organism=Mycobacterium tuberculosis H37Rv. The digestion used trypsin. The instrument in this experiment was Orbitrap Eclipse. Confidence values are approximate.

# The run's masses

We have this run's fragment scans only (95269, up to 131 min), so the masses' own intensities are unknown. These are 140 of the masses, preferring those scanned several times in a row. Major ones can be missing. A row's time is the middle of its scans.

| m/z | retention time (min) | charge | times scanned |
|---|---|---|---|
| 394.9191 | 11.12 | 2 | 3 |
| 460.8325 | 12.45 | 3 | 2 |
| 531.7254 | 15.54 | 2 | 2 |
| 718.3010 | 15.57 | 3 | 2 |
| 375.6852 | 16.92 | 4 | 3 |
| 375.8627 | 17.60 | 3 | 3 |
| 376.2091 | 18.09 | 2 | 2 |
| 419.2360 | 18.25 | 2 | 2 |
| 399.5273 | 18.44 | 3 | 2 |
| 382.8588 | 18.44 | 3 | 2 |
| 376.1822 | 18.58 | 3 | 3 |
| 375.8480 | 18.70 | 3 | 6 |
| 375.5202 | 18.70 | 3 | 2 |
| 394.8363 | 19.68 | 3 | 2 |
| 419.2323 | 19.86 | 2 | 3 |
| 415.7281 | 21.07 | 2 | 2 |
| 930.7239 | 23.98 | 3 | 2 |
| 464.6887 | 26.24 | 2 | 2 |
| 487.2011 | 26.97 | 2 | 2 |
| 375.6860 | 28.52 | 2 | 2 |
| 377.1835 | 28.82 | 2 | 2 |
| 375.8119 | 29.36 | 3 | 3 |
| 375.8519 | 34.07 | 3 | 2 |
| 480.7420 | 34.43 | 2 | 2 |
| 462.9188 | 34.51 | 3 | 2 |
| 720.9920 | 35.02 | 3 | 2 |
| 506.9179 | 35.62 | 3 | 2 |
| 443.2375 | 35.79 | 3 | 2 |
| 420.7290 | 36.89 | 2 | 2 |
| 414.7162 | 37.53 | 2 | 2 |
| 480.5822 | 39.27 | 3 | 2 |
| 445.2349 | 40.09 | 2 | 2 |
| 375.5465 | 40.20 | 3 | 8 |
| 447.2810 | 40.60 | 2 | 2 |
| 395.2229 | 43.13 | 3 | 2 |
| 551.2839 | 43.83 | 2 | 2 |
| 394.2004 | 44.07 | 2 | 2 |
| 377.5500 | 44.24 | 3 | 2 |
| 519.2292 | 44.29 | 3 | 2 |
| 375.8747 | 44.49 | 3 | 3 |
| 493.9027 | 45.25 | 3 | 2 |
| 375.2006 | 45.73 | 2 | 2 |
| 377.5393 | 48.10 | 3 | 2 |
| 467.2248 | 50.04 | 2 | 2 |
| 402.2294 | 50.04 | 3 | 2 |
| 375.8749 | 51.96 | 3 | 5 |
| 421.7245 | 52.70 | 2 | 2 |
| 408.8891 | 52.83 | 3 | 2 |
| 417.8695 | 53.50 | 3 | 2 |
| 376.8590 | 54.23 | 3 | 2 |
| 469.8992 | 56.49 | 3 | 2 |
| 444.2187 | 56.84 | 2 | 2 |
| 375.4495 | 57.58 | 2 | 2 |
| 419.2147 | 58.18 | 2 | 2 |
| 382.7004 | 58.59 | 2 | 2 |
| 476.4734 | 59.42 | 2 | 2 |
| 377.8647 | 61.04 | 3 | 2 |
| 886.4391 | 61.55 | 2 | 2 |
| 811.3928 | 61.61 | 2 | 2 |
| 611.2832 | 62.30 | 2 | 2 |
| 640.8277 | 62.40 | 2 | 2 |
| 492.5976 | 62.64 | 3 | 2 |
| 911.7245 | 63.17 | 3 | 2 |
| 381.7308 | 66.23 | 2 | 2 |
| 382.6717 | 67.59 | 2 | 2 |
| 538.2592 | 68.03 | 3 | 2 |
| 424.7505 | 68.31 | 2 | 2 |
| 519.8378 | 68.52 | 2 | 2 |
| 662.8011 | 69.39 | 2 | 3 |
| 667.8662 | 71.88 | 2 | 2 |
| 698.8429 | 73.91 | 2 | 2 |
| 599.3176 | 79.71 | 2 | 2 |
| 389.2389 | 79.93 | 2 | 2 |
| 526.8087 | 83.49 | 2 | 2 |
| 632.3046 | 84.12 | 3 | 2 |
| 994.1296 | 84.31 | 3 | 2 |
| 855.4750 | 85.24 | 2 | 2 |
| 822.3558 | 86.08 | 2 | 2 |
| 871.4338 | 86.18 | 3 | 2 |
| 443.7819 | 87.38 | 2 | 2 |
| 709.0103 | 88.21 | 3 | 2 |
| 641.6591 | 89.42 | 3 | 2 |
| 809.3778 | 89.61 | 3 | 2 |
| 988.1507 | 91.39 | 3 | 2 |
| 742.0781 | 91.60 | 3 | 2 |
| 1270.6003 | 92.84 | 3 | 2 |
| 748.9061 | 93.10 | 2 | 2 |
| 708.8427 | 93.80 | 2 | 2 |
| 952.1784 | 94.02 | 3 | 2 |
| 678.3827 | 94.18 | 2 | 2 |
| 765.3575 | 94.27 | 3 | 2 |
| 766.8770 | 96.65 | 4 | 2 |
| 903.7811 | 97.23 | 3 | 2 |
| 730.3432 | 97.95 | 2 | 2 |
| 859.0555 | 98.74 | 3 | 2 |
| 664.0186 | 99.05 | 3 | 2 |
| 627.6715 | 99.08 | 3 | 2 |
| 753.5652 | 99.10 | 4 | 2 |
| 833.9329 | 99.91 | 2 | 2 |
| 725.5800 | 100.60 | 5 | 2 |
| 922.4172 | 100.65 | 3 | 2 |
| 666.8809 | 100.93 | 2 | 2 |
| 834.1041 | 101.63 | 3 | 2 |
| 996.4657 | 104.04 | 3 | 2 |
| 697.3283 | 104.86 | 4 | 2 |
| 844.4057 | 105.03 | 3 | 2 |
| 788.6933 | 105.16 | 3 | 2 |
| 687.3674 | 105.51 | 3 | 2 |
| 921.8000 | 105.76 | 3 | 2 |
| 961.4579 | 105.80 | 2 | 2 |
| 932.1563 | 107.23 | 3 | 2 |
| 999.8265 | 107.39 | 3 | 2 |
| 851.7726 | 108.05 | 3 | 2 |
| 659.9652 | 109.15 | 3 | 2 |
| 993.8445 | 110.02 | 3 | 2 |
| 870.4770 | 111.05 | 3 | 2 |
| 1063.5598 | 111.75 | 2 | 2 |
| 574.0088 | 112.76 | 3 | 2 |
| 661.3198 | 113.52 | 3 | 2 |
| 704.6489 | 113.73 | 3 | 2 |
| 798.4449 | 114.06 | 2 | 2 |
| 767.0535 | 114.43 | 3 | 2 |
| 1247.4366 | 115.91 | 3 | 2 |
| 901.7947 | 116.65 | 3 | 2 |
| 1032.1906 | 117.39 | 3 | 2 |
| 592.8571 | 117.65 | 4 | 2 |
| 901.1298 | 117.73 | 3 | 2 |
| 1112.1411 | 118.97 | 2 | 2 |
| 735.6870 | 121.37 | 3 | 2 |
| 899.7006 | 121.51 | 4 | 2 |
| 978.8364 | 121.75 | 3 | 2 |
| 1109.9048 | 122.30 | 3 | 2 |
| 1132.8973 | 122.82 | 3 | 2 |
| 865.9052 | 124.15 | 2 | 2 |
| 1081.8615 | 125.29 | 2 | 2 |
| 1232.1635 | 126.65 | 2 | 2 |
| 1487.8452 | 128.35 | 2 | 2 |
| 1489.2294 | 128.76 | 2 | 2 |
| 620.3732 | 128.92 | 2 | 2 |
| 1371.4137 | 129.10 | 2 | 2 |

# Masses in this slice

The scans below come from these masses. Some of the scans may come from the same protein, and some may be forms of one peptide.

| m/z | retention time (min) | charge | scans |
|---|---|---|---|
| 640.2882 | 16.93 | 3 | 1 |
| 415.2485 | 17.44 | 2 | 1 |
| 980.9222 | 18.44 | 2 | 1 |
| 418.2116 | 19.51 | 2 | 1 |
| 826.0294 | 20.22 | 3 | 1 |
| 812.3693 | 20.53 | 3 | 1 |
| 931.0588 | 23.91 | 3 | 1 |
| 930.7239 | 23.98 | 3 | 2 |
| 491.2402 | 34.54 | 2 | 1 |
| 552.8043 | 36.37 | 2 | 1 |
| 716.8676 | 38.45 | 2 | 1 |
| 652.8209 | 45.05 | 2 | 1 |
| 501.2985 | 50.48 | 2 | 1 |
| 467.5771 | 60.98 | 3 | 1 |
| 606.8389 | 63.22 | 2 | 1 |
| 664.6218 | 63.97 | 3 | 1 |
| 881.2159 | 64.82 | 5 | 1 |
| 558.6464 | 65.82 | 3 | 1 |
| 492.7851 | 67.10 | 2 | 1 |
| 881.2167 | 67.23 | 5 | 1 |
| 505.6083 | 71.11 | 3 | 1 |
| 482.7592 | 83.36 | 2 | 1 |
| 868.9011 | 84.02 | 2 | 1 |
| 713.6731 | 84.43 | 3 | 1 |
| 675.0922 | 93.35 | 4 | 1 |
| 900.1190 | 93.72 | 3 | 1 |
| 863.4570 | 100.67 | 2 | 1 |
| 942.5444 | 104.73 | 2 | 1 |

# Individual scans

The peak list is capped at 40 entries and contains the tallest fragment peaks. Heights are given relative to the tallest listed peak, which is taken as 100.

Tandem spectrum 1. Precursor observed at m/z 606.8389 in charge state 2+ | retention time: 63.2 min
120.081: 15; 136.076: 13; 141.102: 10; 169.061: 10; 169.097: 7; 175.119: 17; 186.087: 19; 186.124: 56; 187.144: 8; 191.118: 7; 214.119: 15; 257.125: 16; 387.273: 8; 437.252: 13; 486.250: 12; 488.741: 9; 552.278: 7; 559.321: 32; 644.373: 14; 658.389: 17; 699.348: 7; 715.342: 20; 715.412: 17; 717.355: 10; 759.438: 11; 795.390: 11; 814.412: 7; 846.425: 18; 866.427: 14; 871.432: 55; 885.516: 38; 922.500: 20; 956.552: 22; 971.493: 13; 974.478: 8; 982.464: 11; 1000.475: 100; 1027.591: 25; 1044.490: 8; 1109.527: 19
Candidates:
* GQAAGLALQEVR	0.99
What each peak is: 169.061 is b2-NH3, 175.119 is y1, 186.087 is b2, 257.125 is b3, 552.278 is b7-NH3, 644.373 is y5, 715.412 is y6, 885.516 is y8, 956.552 is y9, 1027.591 is y10
Probable co-eluting peptide: NVEGVYDVYR (2+, m/z 607.30): 214.119 is b2, 437.252 is y3, 715.342 is y5, 814.412 is y6, 871.432 is y7, 1000.475 is y8

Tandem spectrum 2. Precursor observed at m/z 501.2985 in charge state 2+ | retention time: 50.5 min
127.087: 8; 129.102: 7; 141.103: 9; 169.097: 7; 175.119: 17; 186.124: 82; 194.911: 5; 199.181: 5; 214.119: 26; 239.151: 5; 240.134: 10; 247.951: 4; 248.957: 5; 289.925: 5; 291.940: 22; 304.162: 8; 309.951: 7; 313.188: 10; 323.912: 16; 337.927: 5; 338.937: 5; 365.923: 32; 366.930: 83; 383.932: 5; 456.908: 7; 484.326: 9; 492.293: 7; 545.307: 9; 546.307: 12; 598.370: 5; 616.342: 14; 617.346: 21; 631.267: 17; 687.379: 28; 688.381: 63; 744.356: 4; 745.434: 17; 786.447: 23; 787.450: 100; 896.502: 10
Candidates:
* QKFNPLVR	0.90
What each peak is: 175.119 is y1, 239.151 is b2-H2O, 240.134 is b2-NH3, 484.326 is y4, 492.293 is precursor-H2O^2, 598.370 is y5, 745.434 is y6
Probable co-eluting peptide: NVVAAGLAER (2+, m/z 500.28): 214.119 is b2, 304.162 is y2, 313.188 is b3, 545.307 is y5, 616.342 is y6, 687.379 is y7, 786.447 is y8

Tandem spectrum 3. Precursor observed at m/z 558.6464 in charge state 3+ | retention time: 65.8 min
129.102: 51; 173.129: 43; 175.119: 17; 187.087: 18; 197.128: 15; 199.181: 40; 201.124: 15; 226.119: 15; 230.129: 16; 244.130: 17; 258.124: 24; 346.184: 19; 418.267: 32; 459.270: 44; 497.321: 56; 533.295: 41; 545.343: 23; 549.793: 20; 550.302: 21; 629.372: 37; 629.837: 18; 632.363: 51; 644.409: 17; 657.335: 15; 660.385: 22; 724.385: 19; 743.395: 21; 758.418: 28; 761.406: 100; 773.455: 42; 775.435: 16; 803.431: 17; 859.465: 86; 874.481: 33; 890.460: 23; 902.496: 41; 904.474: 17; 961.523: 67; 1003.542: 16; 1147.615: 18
Candidates:
* ILSGGVDSTALYPPKR	0.90
What each peak is: 175.119 is y1, 199.181 is a2, 497.321 is y4, 660.385 is y5, 724.385 is y14^2, 1147.615 is y10

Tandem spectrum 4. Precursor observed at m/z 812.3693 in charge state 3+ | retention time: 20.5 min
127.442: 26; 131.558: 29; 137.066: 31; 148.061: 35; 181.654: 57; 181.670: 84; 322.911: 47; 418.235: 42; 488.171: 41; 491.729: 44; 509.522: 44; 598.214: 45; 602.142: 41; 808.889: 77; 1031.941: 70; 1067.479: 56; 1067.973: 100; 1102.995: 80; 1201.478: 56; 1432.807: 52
Candidates:
* AGTAADDTDNRQGGQQDAKTEER selected as M+1	0.60
* other	0.40
What each peak is: 808.889 is y14^2, 1031.941 is y18^2, 1067.479 is y19^2, 1067.973 is y19^2+i, 1102.995 is y20^2

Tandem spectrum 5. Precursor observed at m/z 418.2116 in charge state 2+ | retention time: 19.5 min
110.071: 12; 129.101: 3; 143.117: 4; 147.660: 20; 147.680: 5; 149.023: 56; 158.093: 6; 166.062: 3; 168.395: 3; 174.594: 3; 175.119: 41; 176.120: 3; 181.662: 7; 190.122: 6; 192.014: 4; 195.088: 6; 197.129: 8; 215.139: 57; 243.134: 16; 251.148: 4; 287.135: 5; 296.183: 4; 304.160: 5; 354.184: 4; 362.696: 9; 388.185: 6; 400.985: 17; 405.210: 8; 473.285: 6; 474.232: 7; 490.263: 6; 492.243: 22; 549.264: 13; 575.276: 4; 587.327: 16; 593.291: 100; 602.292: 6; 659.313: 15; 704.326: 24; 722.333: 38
Candidates:
* LETSTER	0.99
What each peak is: 158.093 is y1-NH3, 175.119 is y1, 215.139 is a2, 243.134 is b2, 287.135 is y2-NH3, 304.160 is y2, 388.185 is y3-NH3, 405.210 is y3, 474.232 is y4-H2O, 492.243 is y4, 575.276 is y5-H2O, 593.291 is y5, 704.326 is y6-H2O, 722.333 is y6

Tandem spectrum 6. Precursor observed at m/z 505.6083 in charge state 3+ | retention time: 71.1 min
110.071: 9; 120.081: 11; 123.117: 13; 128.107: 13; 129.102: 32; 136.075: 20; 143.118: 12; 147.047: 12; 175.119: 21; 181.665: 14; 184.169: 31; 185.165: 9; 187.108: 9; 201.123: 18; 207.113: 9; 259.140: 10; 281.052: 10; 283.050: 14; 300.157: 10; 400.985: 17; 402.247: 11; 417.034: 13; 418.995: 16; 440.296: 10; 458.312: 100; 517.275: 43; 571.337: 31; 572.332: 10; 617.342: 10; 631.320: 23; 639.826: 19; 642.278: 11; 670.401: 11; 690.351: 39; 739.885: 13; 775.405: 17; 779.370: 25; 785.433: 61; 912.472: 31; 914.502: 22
Candidates:
* RVFPAVDVNPSGTR	0.90
What each peak is: 120.081 is b2-NH3^2, 175.119 is y1, 259.140 is y5^2, 517.275 is y5, 571.337 is b5, 631.320 is y6, 670.401 is b6, 785.433 is b7

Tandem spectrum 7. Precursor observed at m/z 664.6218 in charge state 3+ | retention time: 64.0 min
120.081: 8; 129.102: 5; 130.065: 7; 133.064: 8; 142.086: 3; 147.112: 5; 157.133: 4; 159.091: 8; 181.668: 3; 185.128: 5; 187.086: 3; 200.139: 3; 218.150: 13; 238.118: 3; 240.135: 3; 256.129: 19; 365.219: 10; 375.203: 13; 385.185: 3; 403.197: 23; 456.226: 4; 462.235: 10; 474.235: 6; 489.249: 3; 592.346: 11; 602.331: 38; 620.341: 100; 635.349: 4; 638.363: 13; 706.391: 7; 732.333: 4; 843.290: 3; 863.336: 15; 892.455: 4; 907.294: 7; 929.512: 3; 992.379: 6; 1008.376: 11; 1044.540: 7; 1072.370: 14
Candidates: unassigned

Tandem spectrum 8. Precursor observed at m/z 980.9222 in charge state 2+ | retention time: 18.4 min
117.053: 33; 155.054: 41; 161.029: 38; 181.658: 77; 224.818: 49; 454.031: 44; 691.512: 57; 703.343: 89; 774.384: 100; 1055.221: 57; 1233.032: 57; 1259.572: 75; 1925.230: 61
Candidates:
* GTDAGGDQGGDQQASGGQQAR	0.60
* other	0.40
What each peak is: 703.343 is y7, 774.384 is y8, 1259.572 is y13

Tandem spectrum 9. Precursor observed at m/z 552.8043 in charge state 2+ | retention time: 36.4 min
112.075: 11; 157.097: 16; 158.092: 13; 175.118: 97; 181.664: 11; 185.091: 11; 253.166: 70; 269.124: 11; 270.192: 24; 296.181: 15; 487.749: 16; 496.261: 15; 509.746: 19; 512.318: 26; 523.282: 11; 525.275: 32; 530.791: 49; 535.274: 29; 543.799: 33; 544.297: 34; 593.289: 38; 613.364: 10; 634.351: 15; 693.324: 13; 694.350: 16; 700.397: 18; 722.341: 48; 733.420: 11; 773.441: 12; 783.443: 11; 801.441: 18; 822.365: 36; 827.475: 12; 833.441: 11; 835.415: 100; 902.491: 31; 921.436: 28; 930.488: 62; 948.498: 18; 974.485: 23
Relative to scan 5, the neutral mass is about 269.19 Da heavier. Recurring here: scan 5's y1 and y5. Moved by the same mass: that scan's b2 to 512.318 (b4 here).
Candidates:
* LRLETSTER	0.99
What each peak is: 158.092 is y1-NH3, 175.118 is y1, 253.166 is b2-NH3, 270.192 is b2, 487.749 is y8-NH3^2, 496.261 is y8^2, 512.318 is b4, 543.799 is precursor-H2O^2, 544.297 is precursor-H2O^2+i, 593.289 is y5, 613.364 is b5, 700.397 is b6, 801.441 is b7, 835.415 is y7, 902.491 is a8, 930.488 is b8, 974.485 is y8-NH3

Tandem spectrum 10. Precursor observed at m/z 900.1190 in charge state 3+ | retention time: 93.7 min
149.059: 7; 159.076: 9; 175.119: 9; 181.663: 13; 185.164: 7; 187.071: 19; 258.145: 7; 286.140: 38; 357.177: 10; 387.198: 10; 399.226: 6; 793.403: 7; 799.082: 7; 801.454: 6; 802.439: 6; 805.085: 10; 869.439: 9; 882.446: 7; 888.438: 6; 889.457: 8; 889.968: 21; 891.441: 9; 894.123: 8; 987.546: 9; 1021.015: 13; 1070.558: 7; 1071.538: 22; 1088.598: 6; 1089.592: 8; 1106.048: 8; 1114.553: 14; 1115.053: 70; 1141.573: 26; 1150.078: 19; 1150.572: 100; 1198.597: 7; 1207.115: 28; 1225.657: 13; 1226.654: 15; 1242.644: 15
Candidates: not identified

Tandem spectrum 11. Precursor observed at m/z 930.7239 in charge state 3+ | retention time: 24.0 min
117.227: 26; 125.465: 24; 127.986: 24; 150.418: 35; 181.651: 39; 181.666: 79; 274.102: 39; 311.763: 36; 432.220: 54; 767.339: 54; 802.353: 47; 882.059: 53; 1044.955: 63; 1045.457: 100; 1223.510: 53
Candidates:
* GTDAGGDQGGDQQASGGQQARGDEDGEAR	0.60
* other	0.40
What each peak is: 274.102 is b3, 432.220 is y4, 802.353 is y16^2, 1044.955 is y21^2, 1045.457 is y21^2+i, 1223.510 is y25^2

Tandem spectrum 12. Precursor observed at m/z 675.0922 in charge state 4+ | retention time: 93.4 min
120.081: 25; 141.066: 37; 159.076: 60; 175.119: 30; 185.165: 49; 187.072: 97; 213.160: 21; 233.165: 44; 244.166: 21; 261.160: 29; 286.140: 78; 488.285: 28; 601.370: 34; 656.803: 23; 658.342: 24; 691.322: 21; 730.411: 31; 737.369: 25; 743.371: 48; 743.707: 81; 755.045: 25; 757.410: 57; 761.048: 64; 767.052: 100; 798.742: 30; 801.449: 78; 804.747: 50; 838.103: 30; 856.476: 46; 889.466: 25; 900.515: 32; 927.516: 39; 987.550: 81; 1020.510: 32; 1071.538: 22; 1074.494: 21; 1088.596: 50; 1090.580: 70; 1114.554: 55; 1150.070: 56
Candidates:
* GEVIASTFDRPPSDHTSVAELAIER	0.99
What each peak is: 120.081 is imm. F, 159.076 is a2, 175.119 is y1, 185.165 is int VI-CO, 187.072 is b2, 213.160 is int VI, 286.140 is b3, 488.285 is y4, 601.370 is y5, 658.342 is b7, 730.411 is y6, 737.369 is b21^3, 743.371 is y20^3, 743.707 is y20^3+i, 761.048 is b22^3, 767.052 is y21^3, 798.742 is b23^3, 801.449 is y7, 804.747 is y22^3, 889.466 is y16^2, 900.515 is y8, 987.550 is y9, 1020.510 is y18^2, 1088.596 is y10, 1114.554 is y20^2, 1150.070 is y21^2
Probable co-eluting peptide: FLYAVVEADVPK (2+, m/z 675.87): 244.166 is y2, 261.160 is b2, 757.410 is y7, 856.476 is y8, 927.516 is y9, 1090.580 is y10

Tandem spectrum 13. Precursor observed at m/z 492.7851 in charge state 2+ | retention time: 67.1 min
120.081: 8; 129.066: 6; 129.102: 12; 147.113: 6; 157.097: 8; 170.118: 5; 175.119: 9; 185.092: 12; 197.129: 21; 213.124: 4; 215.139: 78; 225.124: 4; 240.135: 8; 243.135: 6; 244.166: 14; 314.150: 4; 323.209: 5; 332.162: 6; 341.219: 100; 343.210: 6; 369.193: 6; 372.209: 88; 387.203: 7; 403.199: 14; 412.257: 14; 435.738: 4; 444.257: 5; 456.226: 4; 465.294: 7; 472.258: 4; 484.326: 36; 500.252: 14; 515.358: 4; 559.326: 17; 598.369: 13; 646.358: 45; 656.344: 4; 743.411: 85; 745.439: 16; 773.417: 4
Against scan 2, this peptide measures about 17.03 Da lighter. Recurring here: that scan's y1, y4, y5 and y6.
Candidates:
* [Gln->pyro-Glu]-QKFNPLVR	0.90
What each peak is: 120.081 is imm. F, 175.119 is y1, 240.135 is b2, 369.193 is b3-H2O, 387.203 is b3, 484.326 is y4, 598.369 is y5, 745.439 is y6
Probable co-eluting peptide: EIPSFAPPK (2+, m/z 493.27): 147.113 is y1, 243.135 is b2, 244.166 is y2, 341.219 is y3, 412.257 is y4, 559.326 is y5, 646.358 is y6, 743.411 is y7

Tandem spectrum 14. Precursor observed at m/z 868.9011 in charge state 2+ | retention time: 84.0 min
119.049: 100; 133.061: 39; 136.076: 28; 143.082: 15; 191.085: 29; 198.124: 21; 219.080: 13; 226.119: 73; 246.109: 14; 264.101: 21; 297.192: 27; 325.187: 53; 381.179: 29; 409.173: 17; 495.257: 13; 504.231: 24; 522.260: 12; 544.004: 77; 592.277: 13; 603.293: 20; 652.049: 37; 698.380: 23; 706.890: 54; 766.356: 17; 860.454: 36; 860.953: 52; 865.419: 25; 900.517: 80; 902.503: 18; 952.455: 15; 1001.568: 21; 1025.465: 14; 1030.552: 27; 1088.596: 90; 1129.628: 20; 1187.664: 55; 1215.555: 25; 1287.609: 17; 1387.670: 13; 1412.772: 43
Candidates:
* TSGYLPGPHDVYVSMN	0.90
What each peak is: 133.061 is y1, 136.076 is imm. Y, 246.109 is b3, 264.101 is y2, 381.179 is a4, 409.173 is b4, 504.231 is b10-H2O^2, 522.260 is b5, 766.356 is y14-NH3^2, 1025.465 is b10, 1215.555 is y11, 1287.609 is b12

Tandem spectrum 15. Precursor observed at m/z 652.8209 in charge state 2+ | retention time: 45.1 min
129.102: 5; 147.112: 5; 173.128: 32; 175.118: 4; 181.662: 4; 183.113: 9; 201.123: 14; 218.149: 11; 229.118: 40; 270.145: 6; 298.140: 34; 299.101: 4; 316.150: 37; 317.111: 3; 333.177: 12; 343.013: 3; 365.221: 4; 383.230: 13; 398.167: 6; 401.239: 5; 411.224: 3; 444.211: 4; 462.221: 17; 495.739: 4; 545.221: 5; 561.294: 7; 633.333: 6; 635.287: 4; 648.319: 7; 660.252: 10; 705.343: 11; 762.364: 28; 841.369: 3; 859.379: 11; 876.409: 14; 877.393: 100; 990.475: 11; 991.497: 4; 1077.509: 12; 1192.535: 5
Candidates:
* LDSINGGSVEDAK	0.99
What each peak is: 129.102 is y1-H2O, 147.112 is y1, 201.123 is a2, 218.149 is y2, 229.118 is b2, 298.140 is b3-H2O, 316.150 is b3, 333.177 is y3, 411.224 is b4-H2O, 444.211 is y4-H2O, 462.221 is y4, 561.294 is y5, 648.319 is y6, 705.343 is y7, 762.364 is y8, 859.379 is y9-NH3, 876.409 is y9

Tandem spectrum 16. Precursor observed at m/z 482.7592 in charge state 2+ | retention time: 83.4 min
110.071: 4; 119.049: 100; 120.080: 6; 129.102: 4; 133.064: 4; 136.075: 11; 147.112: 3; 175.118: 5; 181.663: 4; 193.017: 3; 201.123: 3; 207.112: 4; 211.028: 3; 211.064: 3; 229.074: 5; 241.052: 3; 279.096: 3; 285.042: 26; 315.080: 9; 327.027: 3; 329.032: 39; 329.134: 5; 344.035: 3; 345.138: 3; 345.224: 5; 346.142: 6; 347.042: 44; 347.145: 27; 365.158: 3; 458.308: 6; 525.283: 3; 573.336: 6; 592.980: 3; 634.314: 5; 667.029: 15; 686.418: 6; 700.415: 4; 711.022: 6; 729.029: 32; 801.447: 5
Candidates:
* YDIDLLGR	0.90
What each peak is: 136.075 is imm. Y, 175.118 is y1, 279.096 is b2, 345.224 is y3, 458.308 is y4, 573.336 is y5, 686.418 is y6, 801.447 is y7

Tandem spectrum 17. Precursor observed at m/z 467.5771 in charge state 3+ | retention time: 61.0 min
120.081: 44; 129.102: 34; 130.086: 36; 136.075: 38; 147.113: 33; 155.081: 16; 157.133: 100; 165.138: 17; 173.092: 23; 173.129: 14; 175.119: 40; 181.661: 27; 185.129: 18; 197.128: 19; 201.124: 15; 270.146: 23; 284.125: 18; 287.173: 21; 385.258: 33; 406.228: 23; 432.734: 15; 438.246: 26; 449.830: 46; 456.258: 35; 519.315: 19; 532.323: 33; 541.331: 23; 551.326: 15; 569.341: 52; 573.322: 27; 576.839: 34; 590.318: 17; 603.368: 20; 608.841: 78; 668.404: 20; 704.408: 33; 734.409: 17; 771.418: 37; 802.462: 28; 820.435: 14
Candidates:
* TTAADGLGYLGPHK	0.90
What each peak is: 129.102 is y1-H2O, 130.086 is y1-NH3, 136.075 is imm. Y, 147.113 is y1, 438.246 is y4, 551.326 is y5, 771.418 is y7
Probable co-eluting peptide: VRAEIVNTLTASK (3+, m/z 467.94): 406.228 is y4, 456.258 is b4, 519.315 is y5, 569.341 is b5, 668.404 is b6, 734.409 is y7

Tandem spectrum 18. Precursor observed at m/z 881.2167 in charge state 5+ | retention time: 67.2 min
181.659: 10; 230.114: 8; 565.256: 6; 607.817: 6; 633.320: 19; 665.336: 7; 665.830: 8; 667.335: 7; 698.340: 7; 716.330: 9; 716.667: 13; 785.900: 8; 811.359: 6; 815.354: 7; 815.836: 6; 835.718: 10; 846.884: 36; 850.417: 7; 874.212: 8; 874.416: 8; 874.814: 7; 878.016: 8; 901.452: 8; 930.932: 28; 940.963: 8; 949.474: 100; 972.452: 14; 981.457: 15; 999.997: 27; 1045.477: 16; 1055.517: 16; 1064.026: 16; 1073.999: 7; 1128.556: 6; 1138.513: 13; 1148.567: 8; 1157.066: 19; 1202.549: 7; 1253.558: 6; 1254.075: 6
Candidates:
* SAQEHDKGDRPPSSEAPATQGEQTPTEQIDSQSQQVRPER	0.90
What each peak is: 230.114 is int TQ, 607.817 is y10^2, 633.320 is y16^3, 665.336 is y11^2, 716.330 is b21^3, 716.667 is b21^3+i, 785.900 is y13^2, 811.359 is b15^2, 835.718 is b24^3, 846.884 is b16^2, 850.417 is y14^2, 930.932 is b18^2, 940.963 is y16-NH3^2, 949.474 is y16^2, 972.452 is b19-H2O^2, 981.457 is b19^2, 999.997 is y17^2, 1045.477 is b20^2, 1055.517 is y18-NH3^2, 1064.026 is y18^2, 1073.999 is b21^2, 1128.556 is y19^2, 1138.513 is b22^2, 1157.066 is y20^2, 1202.549 is b23^2

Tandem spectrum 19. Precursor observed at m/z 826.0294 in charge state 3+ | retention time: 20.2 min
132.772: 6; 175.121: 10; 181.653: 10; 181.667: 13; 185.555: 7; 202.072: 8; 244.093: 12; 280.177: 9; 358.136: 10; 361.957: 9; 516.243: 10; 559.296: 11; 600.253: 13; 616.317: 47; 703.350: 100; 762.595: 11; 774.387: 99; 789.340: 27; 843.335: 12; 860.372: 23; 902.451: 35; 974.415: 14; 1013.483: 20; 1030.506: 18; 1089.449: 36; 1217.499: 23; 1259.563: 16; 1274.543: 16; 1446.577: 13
Candidates:
* TEERGTDAGGDQGGDQQASGGQQAR	0.99
What each peak is: 175.121 is y1, 244.093 is int DQ, 358.136 is int GGDQ, 516.243 is b4, 559.296 is y5, 600.253 is b12-H2O^2, 616.317 is y6, 703.350 is y7, 774.387 is y8, 789.340 is b7, 860.372 is b8, 902.451 is y9, 974.415 is b10, 1013.483 is y10-NH3, 1030.506 is y10, 1089.449 is b11, 1217.499 is b12, 1446.577 is b15

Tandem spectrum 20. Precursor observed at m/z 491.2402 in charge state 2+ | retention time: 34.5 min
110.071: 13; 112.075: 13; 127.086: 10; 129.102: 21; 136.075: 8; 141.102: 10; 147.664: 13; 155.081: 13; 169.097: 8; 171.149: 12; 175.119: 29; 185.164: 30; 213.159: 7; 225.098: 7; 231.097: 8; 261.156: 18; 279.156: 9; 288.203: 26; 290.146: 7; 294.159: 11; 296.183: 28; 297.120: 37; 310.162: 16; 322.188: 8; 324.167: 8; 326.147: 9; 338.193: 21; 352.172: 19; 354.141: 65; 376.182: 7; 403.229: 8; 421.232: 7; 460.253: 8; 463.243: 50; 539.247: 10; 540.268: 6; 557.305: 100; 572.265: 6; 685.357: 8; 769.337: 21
Candidates:
* [Gln->pyro-Glu]-QANGAPAVDR	0.99
What each peak is: 155.081 is a2, 175.119 is y1, 279.156 is y5^2, 290.146 is y2, 297.120 is b3, 326.147 is a4, 354.141 is b4, 460.253 is y4, 557.305 is y5, 685.357 is y7

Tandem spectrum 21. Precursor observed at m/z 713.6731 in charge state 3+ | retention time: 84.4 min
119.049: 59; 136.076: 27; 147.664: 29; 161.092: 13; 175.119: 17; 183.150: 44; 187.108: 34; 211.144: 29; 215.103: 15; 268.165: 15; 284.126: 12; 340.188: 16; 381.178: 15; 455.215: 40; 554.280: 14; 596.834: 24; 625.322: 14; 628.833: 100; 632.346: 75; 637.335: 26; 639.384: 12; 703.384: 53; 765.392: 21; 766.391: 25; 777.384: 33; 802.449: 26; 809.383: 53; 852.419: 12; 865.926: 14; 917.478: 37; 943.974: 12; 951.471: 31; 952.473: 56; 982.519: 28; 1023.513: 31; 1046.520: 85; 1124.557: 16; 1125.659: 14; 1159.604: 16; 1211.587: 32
Candidates:
* TSGYLPGPHDVYVSM[Oxidation]NMVR	0.50
* TSGYLPGPHDVYVSMNM[Oxidation]VR	0.35
What each peak is for the leading candidate: 136.076 is imm. Y, 161.092 is a2, 175.119 is y1, 777.384 is y14-CH4SO^2, 809.383 is y14^2, 852.419 is y7, 865.926 is y15^2, 951.471 is y8-CH4SO, 1124.557 is b11
Probable co-eluting peptide: GLPIEDVAPAGM[Oxidation]LK (2+, m/z 713.88): 268.165 is b3, 625.322 is b6, 632.346 is y6, 703.384 is y7, 802.449 is y8, 917.478 is y9, 1046.520 is y10, 1159.604 is y11

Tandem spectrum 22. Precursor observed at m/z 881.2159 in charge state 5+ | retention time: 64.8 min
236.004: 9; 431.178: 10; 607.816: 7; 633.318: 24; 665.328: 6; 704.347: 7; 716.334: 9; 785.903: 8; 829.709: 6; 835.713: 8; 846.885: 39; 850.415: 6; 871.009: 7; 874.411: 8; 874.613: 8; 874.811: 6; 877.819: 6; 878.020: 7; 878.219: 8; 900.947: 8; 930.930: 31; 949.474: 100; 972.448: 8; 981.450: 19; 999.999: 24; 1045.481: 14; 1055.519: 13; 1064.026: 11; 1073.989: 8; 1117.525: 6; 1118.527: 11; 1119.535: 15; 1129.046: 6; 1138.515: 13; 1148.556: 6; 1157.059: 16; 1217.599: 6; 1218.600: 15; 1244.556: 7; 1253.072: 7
Same precursor as scan 18, but 2 min earlier. Shared peaks include scan 18's y10^2, y11^2, y13^2, y16^2, y16^3, y17^2, y18^2 and y20^2.
Candidates:
* SAQEHDKGDRPPSSEAPATQGEQTPTEQIDSQSQQVRPER	0.90
What each peak is: 607.816 is y10^2, 633.318 is y16^3, 665.328 is y11^2, 716.334 is b21^3, 785.903 is y13^2, 835.713 is b24^3, 846.885 is b16^2, 877.819 is precursor-NH3^5, 878.020 is precursor-NH3^5+i, 878.219 is precursor-NH3^5+2i, 900.947 is y15^2, 930.930 is b18^2, 949.474 is y16^2, 972.448 is b19-H2O^2, 981.450 is b19^2, 999.999 is y17^2, 1045.481 is b20^2, 1055.519 is y18-NH3^2, 1064.026 is y18^2, 1073.989 is b21^2, 1119.535 is y19-H2O^2, 1138.515 is b22^2, 1148.556 is y20-NH3^2, 1157.059 is y20^2, 1244.556 is b24-NH3^2, 1253.072 is b24^2

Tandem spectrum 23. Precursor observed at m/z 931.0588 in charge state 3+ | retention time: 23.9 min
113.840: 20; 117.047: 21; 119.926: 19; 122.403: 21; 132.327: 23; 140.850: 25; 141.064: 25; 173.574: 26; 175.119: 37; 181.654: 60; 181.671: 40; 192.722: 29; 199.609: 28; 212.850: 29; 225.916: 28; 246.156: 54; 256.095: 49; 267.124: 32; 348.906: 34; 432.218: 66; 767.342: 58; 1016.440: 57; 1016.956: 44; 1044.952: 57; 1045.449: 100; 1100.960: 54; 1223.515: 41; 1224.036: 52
Candidates:
* GTDAGGDQGGDQQASGGQQARGDEDGEAR selected as M+1	0.60
* other	0.40
What each peak is: 141.064 is b2-H2O, 175.119 is y1, 246.156 is y2, 256.095 is b3-H2O, 432.218 is y4, 1016.440 is y20^2, 1044.952 is y21^2, 1045.449 is y21^2+i, 1223.515 is y25^2

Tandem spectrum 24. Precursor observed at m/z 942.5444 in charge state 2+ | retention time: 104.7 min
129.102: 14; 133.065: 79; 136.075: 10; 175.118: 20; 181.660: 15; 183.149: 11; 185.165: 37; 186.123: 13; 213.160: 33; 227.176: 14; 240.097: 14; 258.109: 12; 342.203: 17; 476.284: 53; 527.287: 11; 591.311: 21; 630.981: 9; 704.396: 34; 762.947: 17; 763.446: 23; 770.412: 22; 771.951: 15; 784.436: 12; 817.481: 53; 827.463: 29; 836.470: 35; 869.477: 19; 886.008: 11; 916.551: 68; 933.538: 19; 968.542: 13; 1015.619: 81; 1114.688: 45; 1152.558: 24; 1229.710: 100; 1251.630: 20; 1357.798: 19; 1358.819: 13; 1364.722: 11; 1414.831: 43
Candidates:
* LVEQGKDVVVLLDSITR	0.99
What each peak is: 175.118 is y1, 185.165 is a2, 186.123 is int GK, 213.160 is b2, 227.176 is int LL, 240.097 is int EQ-H2O, 258.109 is int EQ, 342.203 is b3, 476.284 is y4, 527.287 is b5, 591.311 is y5, 704.396 is y6, 762.947 is y14-H2O^2, 763.446 is y14-H2O^2+i, 770.412 is b7, 771.951 is y14^2, 817.481 is y7, 827.463 is y15-H2O^2, 836.470 is y15^2, 869.477 is b8, 886.008 is y16^2, 916.551 is y8, 933.538 is precursor-H2O^2, 968.542 is b9, 1015.619 is y9, 1114.688 is y10, 1229.710 is y11, 1357.798 is y12, 1414.831 is y13

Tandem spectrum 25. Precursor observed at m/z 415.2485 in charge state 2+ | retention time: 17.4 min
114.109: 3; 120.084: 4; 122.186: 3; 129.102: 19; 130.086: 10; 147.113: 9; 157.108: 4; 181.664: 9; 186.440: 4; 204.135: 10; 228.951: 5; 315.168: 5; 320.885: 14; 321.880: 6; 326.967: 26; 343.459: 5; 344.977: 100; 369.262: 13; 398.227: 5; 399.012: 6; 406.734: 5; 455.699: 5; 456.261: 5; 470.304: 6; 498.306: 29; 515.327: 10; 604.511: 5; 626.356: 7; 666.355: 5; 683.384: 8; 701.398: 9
Candidates:
* RLVEQGK	0.99
What each peak is: 129.102 is y1-H2O, 130.086 is y1-NH3, 147.113 is y1, 204.135 is y2, 315.168 is y3-NH3, 369.262 is b3, 406.734 is precursor-NH3^2, 498.306 is b4, 626.356 is b5, 666.355 is b6-NH3, 683.384 is b6

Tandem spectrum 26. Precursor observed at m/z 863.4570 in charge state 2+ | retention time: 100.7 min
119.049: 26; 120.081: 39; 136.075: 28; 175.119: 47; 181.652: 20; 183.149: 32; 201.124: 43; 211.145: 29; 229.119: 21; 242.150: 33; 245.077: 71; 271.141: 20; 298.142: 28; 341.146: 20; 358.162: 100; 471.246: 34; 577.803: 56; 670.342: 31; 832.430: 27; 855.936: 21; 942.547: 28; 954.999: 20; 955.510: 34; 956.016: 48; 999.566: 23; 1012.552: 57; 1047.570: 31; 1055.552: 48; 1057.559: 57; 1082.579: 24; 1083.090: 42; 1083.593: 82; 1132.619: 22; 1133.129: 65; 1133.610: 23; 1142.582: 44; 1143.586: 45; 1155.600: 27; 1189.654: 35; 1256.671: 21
Candidates:
* DELLLSPDEFAIVHK	0.90
What each peak is: 120.081 is imm. F, 245.077 is b2, 358.162 is b3, 471.246 is b4, 1055.552 is y9, 1142.582 is y10, 1143.586 is y10+i

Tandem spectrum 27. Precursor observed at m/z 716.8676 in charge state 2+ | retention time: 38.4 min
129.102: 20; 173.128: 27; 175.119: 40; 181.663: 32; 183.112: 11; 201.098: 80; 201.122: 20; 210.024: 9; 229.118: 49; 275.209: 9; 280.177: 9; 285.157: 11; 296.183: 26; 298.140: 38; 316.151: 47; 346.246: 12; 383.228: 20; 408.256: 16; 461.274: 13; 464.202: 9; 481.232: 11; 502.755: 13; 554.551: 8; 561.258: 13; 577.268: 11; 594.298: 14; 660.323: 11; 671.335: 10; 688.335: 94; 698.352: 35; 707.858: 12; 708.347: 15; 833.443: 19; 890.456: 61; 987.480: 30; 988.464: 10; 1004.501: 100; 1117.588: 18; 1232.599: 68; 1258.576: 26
Relative to scan 15, this peptide measures about 128.09 Da heavier. Recurring here: scan 15's b2 and b3. Moved by the same mass: that scan's y1 to 275.209 (y2 here), y2 to 346.246 (y3 here), y3 to 461.274 (y4 here), y7 to 833.443 (y8 here), y8 to 890.456 (y9 here).
Candidates:
* LDSINGGSVEDAKK	0.99
What each peak is: 129.102 is y1-H2O, 201.122 is a2, 229.118 is b2, 275.209 is y2, 285.157 is int ING, 298.140 is b3-H2O, 316.151 is b3, 346.246 is y3, 461.274 is y4, 502.755 is y10^2, 594.298 is y12-NH3^2, 660.323 is y13^2, 707.858 is precursor-H2O^2, 708.347 is precursor-NH3^2, 833.443 is y8, 890.456 is y9, 987.480 is y10-NH3, 1004.501 is y10, 1117.588 is y11

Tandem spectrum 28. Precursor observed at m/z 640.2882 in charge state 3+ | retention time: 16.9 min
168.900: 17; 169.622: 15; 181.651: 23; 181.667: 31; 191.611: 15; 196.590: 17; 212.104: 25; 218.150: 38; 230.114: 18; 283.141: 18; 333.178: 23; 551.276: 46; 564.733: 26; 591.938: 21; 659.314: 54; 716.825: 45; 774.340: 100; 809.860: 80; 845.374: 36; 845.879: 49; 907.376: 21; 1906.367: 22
Candidates:
* AGTAADDTDNRQGGQQDAK	0.90
What each peak is: 212.104 is b3-H2O, 218.150 is y2, 230.114 is b3, 283.141 is b4-H2O, 333.178 is y3, 551.276 is y10^2, 659.314 is y12^2, 716.825 is y13^2, 774.340 is y14^2, 809.860 is y15^2, 845.374 is y16^2, 845.879 is y16^2+i

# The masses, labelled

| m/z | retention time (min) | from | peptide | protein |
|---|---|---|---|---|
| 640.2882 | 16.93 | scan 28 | AGTAADDTDNRQGGQQDAK | rho |
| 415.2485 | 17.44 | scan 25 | RLVEQGK | rho |
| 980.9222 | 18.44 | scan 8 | GTDAGGDQGGDQQASGGQQAR (uncertain) | rho, if the peptide is right |
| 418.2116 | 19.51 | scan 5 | LETSTER | rho |
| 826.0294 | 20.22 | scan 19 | TEERGTDAGGDQGGDQQASGGQQAR | rho |
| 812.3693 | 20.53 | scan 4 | AGTAADDTDNRQGGQQDAKTEER selected as M+1 (uncertain) | rho, if the peptide is right |
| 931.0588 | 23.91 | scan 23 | GTDAGGDQGGDQQASGGQQARGDEDGEAR selected as M+1 (uncertain) | rho, if the peptide is right |
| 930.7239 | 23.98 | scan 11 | GTDAGGDQGGDQQASGGQQARGDEDGEAR (uncertain) | rho, if the peptide is right |
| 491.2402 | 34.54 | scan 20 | [Gln->pyro-Glu]-QANGAPAVDR | rho |
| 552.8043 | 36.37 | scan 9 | LRLETSTER | rho |
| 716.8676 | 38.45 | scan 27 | LDSINGGSVEDAKK | rho |
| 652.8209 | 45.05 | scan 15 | LDSINGGSVEDAK | rho |
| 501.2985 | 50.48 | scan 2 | QKFNPLVR | rho |
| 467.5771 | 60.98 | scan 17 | TTAADGLGYLGPHK | prpR |
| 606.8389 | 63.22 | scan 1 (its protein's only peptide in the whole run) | GQAAGLALQEVR | Probable transcriptional regulatory protein (Probably MerR-family) (O53384) (rests on one peptide) |
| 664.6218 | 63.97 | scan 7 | not assigned | - |
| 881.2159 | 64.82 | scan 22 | SAQEHDKGDRPPSSEAPATQGEQTPTEQIDSQSQQVRPER | rho |
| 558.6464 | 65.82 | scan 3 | ILSGGVDSTALYPPKR | rho |
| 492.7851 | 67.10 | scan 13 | [Gln->pyro-Glu]-QKFNPLVR | rho |
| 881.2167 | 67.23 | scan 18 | SAQEHDKGDRPPSSEAPATQGEQTPTEQIDSQSQQVRPER | rho |
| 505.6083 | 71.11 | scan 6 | RVFPAVDVNPSGTR | rho |
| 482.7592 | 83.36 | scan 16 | YDIDLLGR | prpR |
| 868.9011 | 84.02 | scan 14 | TSGYLPGPHDVYVSMN | rho |
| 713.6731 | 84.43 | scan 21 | TSGYLPGPHDVYVSM[Oxidation]NMVR (site uncertain) | rho |
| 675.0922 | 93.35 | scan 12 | GEVIASTFDRPPSDHTSVAELAIER | rho |
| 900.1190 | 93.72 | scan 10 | not assigned | - |
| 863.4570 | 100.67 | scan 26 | DELLLSPDEFAIVHK | rho |
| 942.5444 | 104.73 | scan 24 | LVEQGKDVVVLLDSITR | rho |

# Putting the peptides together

- Scans 2, 3, 5, 6, 9, 12, 13, 14, 15, 18, 19, 20, 21, 22, 24, 25, 26, 27 and 28: 17 peptides of Transcription termination factor Rho (rho, P9WHF3). These scans cover residues 75-124, 140-183, 241-259, 286-307, 323-331, 400-424, 427-444, 459-474, 528-541 and 543-557 of its 602 residues. Scans 4, 8, 11 and 23 may belong here too.
- Scans 16 and 17: 2 peptides of HTH-type transcriptional regulator PrpR (prpR, O06581). These scans cover residues 301-308 and 397-410 of its 486 residues.